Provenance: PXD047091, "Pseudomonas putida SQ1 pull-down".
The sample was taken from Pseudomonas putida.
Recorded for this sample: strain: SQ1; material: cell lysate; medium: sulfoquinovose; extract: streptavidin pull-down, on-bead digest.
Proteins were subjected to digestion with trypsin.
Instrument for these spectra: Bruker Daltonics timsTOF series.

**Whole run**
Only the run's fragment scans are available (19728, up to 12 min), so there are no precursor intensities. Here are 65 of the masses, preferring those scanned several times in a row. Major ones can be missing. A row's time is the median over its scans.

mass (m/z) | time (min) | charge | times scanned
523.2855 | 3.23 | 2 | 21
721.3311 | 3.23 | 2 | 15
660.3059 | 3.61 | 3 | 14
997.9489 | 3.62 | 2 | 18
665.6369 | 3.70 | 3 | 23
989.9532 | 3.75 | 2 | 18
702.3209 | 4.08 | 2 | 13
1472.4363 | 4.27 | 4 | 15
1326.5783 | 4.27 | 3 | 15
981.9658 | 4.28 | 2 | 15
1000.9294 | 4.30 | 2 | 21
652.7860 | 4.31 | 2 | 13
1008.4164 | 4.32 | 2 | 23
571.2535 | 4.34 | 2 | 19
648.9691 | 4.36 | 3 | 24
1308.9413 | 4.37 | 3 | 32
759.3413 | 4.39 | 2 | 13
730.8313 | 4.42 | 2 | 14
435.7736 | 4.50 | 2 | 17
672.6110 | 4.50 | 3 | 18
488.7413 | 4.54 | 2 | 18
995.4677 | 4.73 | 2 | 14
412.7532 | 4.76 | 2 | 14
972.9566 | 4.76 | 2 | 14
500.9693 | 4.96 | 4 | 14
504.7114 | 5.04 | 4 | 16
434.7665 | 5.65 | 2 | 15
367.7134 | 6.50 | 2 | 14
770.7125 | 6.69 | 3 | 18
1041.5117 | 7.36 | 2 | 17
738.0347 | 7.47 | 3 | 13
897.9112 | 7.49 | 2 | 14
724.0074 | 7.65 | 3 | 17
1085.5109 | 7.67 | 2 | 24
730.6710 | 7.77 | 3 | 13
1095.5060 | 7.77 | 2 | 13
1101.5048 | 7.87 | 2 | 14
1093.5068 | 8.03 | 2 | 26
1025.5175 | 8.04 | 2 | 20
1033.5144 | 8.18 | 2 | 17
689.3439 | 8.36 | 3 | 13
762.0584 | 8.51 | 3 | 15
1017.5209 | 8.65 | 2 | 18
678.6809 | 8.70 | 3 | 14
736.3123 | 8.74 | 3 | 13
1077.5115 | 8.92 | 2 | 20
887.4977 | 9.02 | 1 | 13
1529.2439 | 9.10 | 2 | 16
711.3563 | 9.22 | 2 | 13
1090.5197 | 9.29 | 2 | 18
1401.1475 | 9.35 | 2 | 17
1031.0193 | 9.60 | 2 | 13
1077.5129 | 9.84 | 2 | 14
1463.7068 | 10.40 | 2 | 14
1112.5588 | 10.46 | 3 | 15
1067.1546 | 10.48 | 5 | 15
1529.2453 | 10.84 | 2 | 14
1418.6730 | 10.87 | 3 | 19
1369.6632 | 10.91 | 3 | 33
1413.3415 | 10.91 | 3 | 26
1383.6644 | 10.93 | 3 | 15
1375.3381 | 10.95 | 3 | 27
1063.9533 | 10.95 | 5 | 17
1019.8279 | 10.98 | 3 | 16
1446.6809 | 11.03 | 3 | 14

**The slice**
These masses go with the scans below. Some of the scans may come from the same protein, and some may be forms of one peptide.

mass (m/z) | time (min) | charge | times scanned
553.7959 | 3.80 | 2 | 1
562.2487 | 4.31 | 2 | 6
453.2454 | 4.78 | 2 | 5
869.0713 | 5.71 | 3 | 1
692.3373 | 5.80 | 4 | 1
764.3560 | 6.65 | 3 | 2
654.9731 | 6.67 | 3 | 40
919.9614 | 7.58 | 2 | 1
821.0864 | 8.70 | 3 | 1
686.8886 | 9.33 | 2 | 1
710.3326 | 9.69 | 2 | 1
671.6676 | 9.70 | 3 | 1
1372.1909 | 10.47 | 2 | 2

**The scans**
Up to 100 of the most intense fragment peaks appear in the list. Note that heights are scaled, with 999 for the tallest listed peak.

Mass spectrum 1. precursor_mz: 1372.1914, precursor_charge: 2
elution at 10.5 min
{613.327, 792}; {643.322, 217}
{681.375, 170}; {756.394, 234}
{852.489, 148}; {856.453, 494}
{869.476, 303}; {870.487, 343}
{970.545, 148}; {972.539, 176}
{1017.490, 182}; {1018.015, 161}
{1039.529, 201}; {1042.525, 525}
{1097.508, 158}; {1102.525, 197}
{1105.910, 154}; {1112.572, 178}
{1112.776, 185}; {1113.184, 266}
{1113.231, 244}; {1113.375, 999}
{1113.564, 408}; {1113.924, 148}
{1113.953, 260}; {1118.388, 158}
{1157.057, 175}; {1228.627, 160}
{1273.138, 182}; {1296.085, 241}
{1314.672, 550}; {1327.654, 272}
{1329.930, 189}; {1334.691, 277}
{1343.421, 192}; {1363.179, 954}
Annotation:
y8	856.453
y9 +W	1042.525
y10 +A	1113.564
b5	643.322
b6 +L	756.394
b7 +L	869.476
b8 +T	970.545
b23-NH3²⁺	1228.627
p-H2O²⁺	1363.179
Proposed sequence: INTQWLLTSGTTEANAWKSTLVGHD
Match probability: 90%
Protein: Streptavidin (P22629, Streptomyces avidinii), a common contaminant

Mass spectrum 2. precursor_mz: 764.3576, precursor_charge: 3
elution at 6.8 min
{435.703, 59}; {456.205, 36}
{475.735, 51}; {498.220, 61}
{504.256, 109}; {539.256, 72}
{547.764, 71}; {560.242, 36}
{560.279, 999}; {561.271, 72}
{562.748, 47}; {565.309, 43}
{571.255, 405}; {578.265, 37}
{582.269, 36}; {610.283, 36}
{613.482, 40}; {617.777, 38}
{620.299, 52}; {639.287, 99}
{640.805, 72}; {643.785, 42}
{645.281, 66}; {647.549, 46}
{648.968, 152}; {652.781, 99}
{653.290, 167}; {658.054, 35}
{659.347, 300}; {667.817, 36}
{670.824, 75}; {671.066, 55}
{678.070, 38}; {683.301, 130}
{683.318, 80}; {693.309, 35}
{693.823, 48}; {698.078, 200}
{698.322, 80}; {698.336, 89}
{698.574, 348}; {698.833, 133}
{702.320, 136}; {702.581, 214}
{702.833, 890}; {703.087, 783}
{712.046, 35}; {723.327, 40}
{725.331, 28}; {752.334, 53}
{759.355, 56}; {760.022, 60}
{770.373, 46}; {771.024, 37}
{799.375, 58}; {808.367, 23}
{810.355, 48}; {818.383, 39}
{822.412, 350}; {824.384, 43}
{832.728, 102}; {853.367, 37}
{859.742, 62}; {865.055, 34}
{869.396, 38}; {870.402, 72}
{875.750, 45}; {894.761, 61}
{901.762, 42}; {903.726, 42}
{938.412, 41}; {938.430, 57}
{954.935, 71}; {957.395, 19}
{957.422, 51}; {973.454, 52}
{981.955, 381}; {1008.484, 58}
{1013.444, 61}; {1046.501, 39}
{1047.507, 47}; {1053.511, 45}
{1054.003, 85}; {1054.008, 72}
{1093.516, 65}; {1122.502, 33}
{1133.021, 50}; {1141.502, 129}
Annotation:
y20²⁺	1053.511
b6	582.269
b7 +T	683.318
b8 +W	869.396
b10 +SG	1013.444
b11 +Q	1141.502
b11²⁺	571.255
b12²⁺ +Y	652.781
b13²⁺ +V	702.320
b15²⁺ +GG	759.355
b9-H2O	938.412
b10-H2O²⁺	498.220
b11-NH3²⁺	562.748
b12-H2O²⁺	643.785
b13-H2O²⁺	693.309
y20²⁺ M+1	1054.008
Proposed sequence: NAHSATTWSGQYVGGAEARINT
Match probability: 35%
Protein: Streptavidin (P22629, Streptomyces avidinii), a common contaminant, if the peptide is right

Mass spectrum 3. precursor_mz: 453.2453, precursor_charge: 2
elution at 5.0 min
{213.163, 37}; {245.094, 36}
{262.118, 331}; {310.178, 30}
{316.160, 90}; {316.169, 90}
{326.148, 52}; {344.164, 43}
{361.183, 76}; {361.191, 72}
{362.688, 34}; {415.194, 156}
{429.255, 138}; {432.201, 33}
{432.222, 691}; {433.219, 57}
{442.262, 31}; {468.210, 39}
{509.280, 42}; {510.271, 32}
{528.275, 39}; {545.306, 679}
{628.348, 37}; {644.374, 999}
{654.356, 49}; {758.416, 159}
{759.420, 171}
Annotation:
y3 +DAR	361.183
y4 +A	432.222
y6 +VL	644.374
y7 +N	758.416
b2 +FN	262.118
b3 +V	361.191
b5 +LA	545.306
y4-NH3	415.194
b2-NH3	245.094
b3-NH3	344.164
b5-NH3	528.275
Proposed sequence: FNVLADAR
Match probability: 75%

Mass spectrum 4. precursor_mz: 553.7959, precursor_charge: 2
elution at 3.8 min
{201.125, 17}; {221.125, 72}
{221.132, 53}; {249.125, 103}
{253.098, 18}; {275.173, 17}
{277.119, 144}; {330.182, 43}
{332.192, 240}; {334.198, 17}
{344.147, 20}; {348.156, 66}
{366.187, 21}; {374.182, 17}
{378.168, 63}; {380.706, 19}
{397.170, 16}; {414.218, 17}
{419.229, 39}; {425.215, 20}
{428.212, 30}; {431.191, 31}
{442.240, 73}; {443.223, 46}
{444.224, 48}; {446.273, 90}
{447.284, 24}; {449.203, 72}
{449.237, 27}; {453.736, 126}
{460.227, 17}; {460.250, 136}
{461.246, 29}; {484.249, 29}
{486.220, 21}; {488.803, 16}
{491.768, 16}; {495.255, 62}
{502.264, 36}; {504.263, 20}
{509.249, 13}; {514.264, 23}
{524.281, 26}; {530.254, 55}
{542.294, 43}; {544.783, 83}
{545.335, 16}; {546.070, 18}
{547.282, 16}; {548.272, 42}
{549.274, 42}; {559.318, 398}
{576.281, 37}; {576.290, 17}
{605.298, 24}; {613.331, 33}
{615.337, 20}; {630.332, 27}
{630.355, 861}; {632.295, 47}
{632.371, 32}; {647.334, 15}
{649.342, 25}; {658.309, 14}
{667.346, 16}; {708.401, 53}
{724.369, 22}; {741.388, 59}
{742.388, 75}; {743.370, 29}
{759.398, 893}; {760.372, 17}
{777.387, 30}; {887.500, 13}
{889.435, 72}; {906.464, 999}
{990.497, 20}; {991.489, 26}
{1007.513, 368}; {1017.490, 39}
Annotation:
y2 +QK	275.173
y3 +G	332.192
y4 +Q	460.250
y5 +V	559.318
y6 +A	630.355
y7 +E	759.398
y8 +F	906.464
y8²⁺	453.736
y9 +T	1007.513
y9²⁺	504.263
b2 +VT	201.125
b5 +FEA	548.272
b6 +V	647.334
y4-H2O	442.240
y4-NH3	443.223
y5-NH3	542.294
y6-NH3	613.331
y7-H2O	741.388
y8-NH3	889.435
y9-NH3	990.497
y9-H2O²⁺	495.255
b3-H2O	330.182
b5-H2O	530.254
p-H2O²⁺	544.783
int TF	249.125
int FE	277.119
int FEA	348.156
int TFE	378.168
int EAVQ	428.212
int TFEA	449.203
Proposed sequence: VTFEAVQGQK
Match probability: 99%
Protein: Cold-shock protein (HX798_28735, A0A7Y7ZG62)

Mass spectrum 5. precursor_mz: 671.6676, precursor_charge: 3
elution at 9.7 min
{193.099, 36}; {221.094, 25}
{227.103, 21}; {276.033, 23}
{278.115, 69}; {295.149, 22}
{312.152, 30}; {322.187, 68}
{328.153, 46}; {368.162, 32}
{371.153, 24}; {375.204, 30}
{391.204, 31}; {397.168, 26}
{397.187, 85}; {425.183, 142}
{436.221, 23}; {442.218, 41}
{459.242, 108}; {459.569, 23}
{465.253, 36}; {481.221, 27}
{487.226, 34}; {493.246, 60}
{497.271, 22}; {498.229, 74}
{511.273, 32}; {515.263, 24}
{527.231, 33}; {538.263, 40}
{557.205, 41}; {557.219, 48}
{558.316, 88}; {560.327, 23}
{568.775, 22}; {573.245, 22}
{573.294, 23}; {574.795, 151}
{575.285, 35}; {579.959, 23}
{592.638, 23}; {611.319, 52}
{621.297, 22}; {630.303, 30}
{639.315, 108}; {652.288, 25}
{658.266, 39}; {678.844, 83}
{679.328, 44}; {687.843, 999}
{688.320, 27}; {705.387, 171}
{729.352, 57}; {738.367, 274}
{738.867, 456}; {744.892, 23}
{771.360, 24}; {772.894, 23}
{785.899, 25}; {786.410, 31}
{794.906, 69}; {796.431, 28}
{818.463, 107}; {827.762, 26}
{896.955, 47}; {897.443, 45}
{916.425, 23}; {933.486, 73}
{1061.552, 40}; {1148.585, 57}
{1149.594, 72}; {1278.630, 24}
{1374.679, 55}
Annotation:
y2 +FR	322.187
y3 +H	459.242
y4 +V	558.316
y5 +F	705.387
y6 +L	818.463
y7 +D	933.486
y9 +GA	1061.552
y10 +S	1148.585
y10²⁺	574.795
y12 +PE	1374.679
y12²⁺	687.843
y13²⁺ +T	738.367
y14²⁺ +I	794.906
y16²⁺ +GF	896.955
b2 +GY	221.094
b3 +G	278.115
b4 +F	425.183
b5 +I	538.263
b6 +T	639.315
y3-NH3	442.218
y11-H2O²⁺	630.303
y12-H2O²⁺	678.844
y12-NH3²⁺	679.328
y13-H2O²⁺	729.352
y14-H2O²⁺	785.899
b6-H2O	621.297
a2	193.099
a4	397.187
a6	611.319
int PE	227.103
int TPE	328.153
int YGF	368.162
int PESG	371.153
int PESGAD	557.219
y13²⁺ M+1	738.867
y10 M+1	1149.594
Proposed sequence: GYGFITPESGADLFVHFR
Match probability: 99%
Protein: Cold-shock protein (HX798_28735, A0A7Y7ZG62)

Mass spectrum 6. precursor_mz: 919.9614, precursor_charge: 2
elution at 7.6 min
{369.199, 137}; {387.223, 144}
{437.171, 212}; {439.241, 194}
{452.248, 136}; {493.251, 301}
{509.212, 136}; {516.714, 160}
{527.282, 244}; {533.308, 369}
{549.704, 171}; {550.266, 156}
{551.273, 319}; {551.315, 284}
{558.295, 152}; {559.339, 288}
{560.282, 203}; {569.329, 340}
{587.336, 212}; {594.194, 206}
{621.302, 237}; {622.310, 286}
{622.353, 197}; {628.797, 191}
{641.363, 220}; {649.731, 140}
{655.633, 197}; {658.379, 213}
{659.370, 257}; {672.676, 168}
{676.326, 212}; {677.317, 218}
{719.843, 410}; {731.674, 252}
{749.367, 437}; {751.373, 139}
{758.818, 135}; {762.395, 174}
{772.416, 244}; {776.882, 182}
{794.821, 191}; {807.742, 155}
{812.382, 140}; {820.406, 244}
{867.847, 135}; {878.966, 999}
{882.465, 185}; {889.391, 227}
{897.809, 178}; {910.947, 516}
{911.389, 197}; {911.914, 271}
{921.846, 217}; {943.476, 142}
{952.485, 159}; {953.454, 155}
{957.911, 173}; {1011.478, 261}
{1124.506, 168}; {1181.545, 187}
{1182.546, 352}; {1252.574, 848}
Annotation:
y5	493.251
y6 +G	550.266
y7 +A	621.302
y9 +GA	749.367
y11 +GF	953.454
y14 +GGG	1124.506
y15 +G	1181.545
y16 +A	1252.574
y17²⁺ +V	676.326
y18²⁺ +S	719.843
b6	587.336
b7 +A	658.379
b9 +GG	772.416
b12 +GGG	943.476
b6-H2O	569.329
a6	559.339
p-H2O²⁺	910.947
int SISV	387.223
Proposed sequence: SISISVAGGGGGFGAAGGFGGR
Match probability: 99%
Protein: Keratin, type II cytoskeletal 2 epidermal (KRT2, P35908, Homo sapiens) (or a close relative), a common contaminant

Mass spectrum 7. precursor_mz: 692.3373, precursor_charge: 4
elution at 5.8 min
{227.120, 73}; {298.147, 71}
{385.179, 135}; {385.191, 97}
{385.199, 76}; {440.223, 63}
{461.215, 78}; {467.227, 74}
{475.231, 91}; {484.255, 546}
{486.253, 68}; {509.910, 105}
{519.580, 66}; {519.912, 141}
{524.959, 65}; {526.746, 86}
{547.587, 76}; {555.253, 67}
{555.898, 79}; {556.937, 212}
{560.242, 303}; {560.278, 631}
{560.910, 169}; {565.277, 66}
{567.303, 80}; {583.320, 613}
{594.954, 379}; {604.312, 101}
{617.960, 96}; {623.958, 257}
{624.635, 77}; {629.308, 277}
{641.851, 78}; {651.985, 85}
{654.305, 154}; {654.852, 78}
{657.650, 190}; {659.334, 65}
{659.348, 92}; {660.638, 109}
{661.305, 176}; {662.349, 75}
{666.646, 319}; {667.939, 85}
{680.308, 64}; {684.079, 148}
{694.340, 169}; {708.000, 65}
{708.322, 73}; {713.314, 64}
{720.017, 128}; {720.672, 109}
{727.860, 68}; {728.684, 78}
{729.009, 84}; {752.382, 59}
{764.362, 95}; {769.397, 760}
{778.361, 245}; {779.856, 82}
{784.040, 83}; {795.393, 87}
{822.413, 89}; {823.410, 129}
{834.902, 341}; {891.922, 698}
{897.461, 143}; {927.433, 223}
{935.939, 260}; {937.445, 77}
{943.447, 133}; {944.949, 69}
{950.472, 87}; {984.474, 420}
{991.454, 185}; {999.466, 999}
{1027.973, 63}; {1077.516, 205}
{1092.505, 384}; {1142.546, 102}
Annotation: -
Proposed sequence: unassigned

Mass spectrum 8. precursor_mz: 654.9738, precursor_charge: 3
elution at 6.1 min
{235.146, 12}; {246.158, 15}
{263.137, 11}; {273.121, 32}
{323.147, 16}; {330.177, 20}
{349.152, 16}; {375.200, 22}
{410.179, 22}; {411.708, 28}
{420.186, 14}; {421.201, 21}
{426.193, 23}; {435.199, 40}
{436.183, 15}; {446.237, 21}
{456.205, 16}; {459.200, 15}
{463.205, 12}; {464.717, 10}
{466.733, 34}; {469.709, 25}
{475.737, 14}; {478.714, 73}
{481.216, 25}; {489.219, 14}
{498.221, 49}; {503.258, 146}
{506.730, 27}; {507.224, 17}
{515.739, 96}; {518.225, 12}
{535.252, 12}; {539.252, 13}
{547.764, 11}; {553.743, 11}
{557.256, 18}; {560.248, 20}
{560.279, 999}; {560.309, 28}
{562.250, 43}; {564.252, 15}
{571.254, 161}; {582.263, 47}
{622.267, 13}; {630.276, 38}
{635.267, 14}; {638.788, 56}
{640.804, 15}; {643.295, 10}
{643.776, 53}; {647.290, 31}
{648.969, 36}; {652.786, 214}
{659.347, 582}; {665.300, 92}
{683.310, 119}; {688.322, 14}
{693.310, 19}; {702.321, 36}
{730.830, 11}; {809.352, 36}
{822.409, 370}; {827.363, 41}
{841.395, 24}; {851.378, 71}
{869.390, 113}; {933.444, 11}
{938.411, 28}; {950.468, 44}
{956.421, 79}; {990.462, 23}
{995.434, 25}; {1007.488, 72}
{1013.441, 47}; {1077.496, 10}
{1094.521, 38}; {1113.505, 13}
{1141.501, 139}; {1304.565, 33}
Annotation:
y2 +AR	246.158
y3 +E	375.200
y4 +A	446.237
y5 +G	503.258
y6 +G	560.279
y7 +V	659.347
y7²⁺	330.177
y8 +Y	822.409
y8²⁺	411.708
y9 +Q	950.468
y9²⁺	475.737
y10 +G	1007.488
y11 +S	1094.521
y11²⁺	547.764
y12²⁺ +W	640.804
b3 +NAH	323.147
b4 +S	410.179
b5 +A	481.216
b6 +T	582.263
b7 +T	683.310
b8 +W	869.390
b8²⁺	435.199
b9 +S	956.421
b9²⁺	478.714
b10 +G	1013.441
b10²⁺	507.224
b11 +Q	1141.501
b11²⁺	571.254
b12 +Y	1304.565
b12²⁺	652.786
b13²⁺ +V	702.321
b14²⁺ +G	730.830
y9-NH3	933.444
y9-H2O²⁺	466.733
y10-NH3	990.462
y11-NH3	1077.496
y11-NH3²⁺	539.252
b5-H2O	463.205
b6-H2O	564.252
b7-H2O	665.300
b8-H2O	851.378
b8-H2O²⁺	426.193
b9-H2O	938.411
b9-H2O²⁺	469.709
b10-H2O	995.434
b10-H2O²⁺	498.221
b11-H2O²⁺	562.250
b12-H2O²⁺	643.776
b13-H2O²⁺	693.310
a8	841.395
a11	1113.505
p-H2O³⁺	648.969
int YV-CO	235.146
int YV	263.137
int SGQ	273.121
int GQY	349.152
int SGQY	436.183
int WSGQ	459.200
Proposed sequence: NAHSATTWSGQYVGGAEAR
Match probability: 99%
Protein: Streptavidin (P22629, Streptomyces avidinii), a common contaminant

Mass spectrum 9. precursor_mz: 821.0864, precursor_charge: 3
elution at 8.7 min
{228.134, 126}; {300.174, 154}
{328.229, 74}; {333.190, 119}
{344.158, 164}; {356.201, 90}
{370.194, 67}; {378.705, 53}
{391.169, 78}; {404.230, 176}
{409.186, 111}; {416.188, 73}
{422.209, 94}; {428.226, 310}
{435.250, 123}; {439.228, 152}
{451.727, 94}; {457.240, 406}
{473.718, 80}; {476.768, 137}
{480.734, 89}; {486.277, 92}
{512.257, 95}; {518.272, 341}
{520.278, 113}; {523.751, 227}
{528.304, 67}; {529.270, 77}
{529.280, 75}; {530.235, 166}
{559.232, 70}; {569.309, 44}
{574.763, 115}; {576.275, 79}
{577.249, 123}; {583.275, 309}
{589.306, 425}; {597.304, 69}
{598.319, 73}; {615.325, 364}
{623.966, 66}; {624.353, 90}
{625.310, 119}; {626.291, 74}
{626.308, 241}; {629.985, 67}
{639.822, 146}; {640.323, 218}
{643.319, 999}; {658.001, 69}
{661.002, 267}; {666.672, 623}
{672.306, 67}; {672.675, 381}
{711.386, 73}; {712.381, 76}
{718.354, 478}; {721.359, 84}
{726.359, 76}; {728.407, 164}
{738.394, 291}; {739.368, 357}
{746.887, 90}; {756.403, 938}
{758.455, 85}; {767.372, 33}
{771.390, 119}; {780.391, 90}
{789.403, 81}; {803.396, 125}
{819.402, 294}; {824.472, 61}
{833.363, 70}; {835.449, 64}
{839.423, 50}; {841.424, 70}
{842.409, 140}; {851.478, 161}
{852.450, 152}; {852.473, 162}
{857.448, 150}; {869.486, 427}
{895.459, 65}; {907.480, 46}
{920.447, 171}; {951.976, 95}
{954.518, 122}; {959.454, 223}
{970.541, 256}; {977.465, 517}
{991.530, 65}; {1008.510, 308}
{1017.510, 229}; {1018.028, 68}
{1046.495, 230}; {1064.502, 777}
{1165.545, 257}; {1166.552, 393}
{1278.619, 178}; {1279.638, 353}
Annotation:
y2 +WK	333.190
y3 +A	404.230
y4 +N	518.272
y5 +A	589.306
y6 +E	718.354
y7 +T	819.402
y8 +T	920.447
y9 +G	977.465
y10 +S	1064.502
y11 +T	1165.545
y11²⁺	583.275
y12 +L	1278.619
y12²⁺	639.822
y14²⁺ +WL	789.403
y18²⁺	1017.510
b4	428.226
b7 +INT	756.403
b7²⁺	378.705
y8-H2O²⁺	451.727
y9-H2O	959.454
y9-NH3²⁺	480.734
y10-H2O	1046.495
y10-H2O²⁺	523.751
y11-NH3²⁺	574.763
y14-H2O²⁺	780.391
y17-H2O²⁺	951.976
y18-H2O²⁺	1008.510
b7-H2O	738.394
b7-NH3	739.368
b7-NH3²⁺	370.194
a7	728.407
int IN	228.134
int NTQ	344.158
int INTQ	457.240
int TQWL	529.280
int NTQW	530.235
y12²⁺ M+1	640.323
Proposed sequence: AEARINTQWLLTSGTTEANAWK
Match probability: 99%
Protein: Streptavidin (P22629, Streptomyces avidinii), a common contaminant

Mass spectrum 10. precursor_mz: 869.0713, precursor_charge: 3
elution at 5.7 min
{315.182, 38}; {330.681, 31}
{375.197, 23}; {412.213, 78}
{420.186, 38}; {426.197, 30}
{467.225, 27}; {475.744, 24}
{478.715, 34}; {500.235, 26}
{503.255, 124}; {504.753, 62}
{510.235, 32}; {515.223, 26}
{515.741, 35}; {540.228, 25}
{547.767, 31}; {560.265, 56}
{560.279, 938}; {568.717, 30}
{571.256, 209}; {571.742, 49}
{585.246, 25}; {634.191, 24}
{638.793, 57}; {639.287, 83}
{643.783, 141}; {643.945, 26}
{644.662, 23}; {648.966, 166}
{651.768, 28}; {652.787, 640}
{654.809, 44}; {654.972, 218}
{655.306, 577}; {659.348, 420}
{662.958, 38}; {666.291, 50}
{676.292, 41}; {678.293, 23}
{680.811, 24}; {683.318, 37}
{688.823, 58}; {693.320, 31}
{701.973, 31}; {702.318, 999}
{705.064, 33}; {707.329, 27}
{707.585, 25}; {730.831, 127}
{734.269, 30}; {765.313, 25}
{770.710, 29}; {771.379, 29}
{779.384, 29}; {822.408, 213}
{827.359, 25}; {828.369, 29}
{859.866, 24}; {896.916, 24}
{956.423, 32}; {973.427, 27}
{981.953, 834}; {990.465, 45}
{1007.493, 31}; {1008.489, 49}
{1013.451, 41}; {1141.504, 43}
Annotation: -
Proposed sequence: no reliable match

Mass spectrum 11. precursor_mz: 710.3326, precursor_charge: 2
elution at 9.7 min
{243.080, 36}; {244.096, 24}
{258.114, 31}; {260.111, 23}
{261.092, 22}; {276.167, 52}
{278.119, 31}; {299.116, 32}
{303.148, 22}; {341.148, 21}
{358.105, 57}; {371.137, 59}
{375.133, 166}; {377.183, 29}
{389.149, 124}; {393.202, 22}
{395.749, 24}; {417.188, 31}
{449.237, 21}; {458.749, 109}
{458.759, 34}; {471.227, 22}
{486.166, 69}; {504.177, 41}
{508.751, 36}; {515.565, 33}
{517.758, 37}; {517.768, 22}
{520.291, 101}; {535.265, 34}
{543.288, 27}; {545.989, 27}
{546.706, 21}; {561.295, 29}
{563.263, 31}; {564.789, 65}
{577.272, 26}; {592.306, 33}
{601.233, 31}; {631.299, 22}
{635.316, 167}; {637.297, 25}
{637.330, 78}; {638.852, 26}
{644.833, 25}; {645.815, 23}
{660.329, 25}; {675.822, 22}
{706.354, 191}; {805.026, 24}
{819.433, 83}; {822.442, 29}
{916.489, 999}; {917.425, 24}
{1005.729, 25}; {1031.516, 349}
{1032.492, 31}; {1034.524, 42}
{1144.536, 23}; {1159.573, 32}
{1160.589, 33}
Annotation:
y2 +TR	276.167
y4 +ML	520.291
y5 +D	635.316
y6 +A	706.354
y7 +I	819.433
y8 +P	916.489
y8²⁺	458.749
y9 +D	1031.516
y10 +Q	1159.573
y11²⁺ +M	645.815
b2 +[Acetyl]-SM	261.092
b3 +Q	389.149
b4 +D	504.177
b5 +P	601.233
y11-NH3²⁺	637.297
b2-H2O	243.080
b3-H2O	371.137
b4-H2O	486.166
int QDP	341.148
int MQD	375.133
Proposed sequence: [Acetyl]-SMQDPIADMLTR
Match probability: 99%

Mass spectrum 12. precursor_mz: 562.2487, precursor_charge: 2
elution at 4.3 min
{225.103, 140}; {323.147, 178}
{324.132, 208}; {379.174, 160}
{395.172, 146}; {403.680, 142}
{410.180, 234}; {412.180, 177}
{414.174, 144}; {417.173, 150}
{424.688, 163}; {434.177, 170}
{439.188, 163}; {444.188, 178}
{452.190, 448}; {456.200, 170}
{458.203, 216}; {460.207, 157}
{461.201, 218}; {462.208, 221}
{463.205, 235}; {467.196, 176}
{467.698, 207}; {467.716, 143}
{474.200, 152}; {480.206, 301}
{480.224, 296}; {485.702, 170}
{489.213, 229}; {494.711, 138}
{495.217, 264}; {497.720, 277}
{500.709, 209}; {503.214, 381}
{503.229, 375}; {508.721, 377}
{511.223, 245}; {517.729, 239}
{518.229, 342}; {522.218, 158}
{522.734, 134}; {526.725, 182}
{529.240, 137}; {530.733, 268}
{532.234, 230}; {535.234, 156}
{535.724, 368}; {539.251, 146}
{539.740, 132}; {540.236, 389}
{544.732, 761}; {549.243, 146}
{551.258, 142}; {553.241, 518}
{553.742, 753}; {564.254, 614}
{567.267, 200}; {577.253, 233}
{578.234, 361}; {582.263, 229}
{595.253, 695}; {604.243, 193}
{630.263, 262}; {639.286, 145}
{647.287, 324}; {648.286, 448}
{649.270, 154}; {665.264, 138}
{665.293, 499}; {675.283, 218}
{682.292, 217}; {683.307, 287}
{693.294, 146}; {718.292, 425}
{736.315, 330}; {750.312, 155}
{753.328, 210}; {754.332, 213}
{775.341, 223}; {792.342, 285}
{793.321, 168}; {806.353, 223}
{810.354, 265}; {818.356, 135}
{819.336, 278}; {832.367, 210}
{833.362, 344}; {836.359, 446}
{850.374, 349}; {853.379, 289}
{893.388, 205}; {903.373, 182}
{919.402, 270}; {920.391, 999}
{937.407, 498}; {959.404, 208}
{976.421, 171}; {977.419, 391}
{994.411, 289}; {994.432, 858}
Annotation: -
Proposed sequence: unassigned

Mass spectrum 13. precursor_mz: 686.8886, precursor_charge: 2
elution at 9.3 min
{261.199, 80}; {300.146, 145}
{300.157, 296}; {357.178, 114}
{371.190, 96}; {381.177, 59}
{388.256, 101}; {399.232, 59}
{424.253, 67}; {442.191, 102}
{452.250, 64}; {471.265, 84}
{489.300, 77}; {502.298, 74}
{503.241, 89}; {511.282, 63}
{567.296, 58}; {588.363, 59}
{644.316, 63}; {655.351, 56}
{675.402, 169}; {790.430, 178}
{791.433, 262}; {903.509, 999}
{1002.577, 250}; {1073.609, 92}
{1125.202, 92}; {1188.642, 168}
Annotation:
y4	388.256
y5 +T	489.300
y6 +V	588.363
y7 +S	675.402
y8 +D	790.430
y9 +I	903.509
y10 +V	1002.577
y11 +A	1073.609
y12 +D	1188.642
b3 +ALD	300.157
b4 +A	371.190
b5-H2O	452.250
Proposed sequence: ALDAVIDSVTGALK
Match probability: 99%
Protein: DNA-binding protein HU-beta (hupB, A0A6I6XK13)

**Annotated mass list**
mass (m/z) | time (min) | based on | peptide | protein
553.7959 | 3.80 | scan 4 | VTFEAVQGQK | Cold-shock protein (A0A7Y7ZG62)
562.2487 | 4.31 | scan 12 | not assigned | -
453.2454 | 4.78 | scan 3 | FNVLADAR (uncertain) | -
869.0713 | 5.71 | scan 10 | not assigned | -
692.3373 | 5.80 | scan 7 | not assigned | -
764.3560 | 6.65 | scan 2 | NAHSATTWSGQYVGGAEARINT (only a guess) | Streptavidin (P22629) of Streptomyces avidinii, a contaminant, if the peptide is right
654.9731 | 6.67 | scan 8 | NAHSATTWSGQYVGGAEAR | Streptavidin (P22629) of Streptomyces avidinii, a contaminant
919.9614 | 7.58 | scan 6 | SISISVAGGGGGFGAAGGFGGR | KRT2 of Homo sapiens (or a close relative), a contaminant
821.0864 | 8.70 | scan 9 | AEARINTQWLLTSGTTEANAWK | Streptavidin (P22629) of Streptomyces avidinii, a contaminant
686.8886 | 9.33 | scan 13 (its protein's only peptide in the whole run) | ALDAVIDSVTGALK | hupB (rests on one peptide)
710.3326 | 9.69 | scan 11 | [Acetyl]-SMQDPIADMLTR | -
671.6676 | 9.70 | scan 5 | GYGFITPESGADLFVHFR | Cold-shock protein (A0A7Y7ZG62)
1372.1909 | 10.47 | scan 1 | INTQWLLTSGTTEANAWKSTLVGHD | Streptavidin (P22629) of Streptomyces avidinii, a contaminant

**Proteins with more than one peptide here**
- Scans 1, 8 and 9: 3 peptides of Streptavidin (P22629, Streptomyces avidinii), a common contaminant. These scans cover residues 109-152 of its 183 residues. Scan 2 may belong here too.
- Scans 4 and 5: 2 peptides of Cold-shock protein (HX798_28735, A0A7Y7ZG62). These scans cover residues 17-34 and 50-59 of its 70 residues.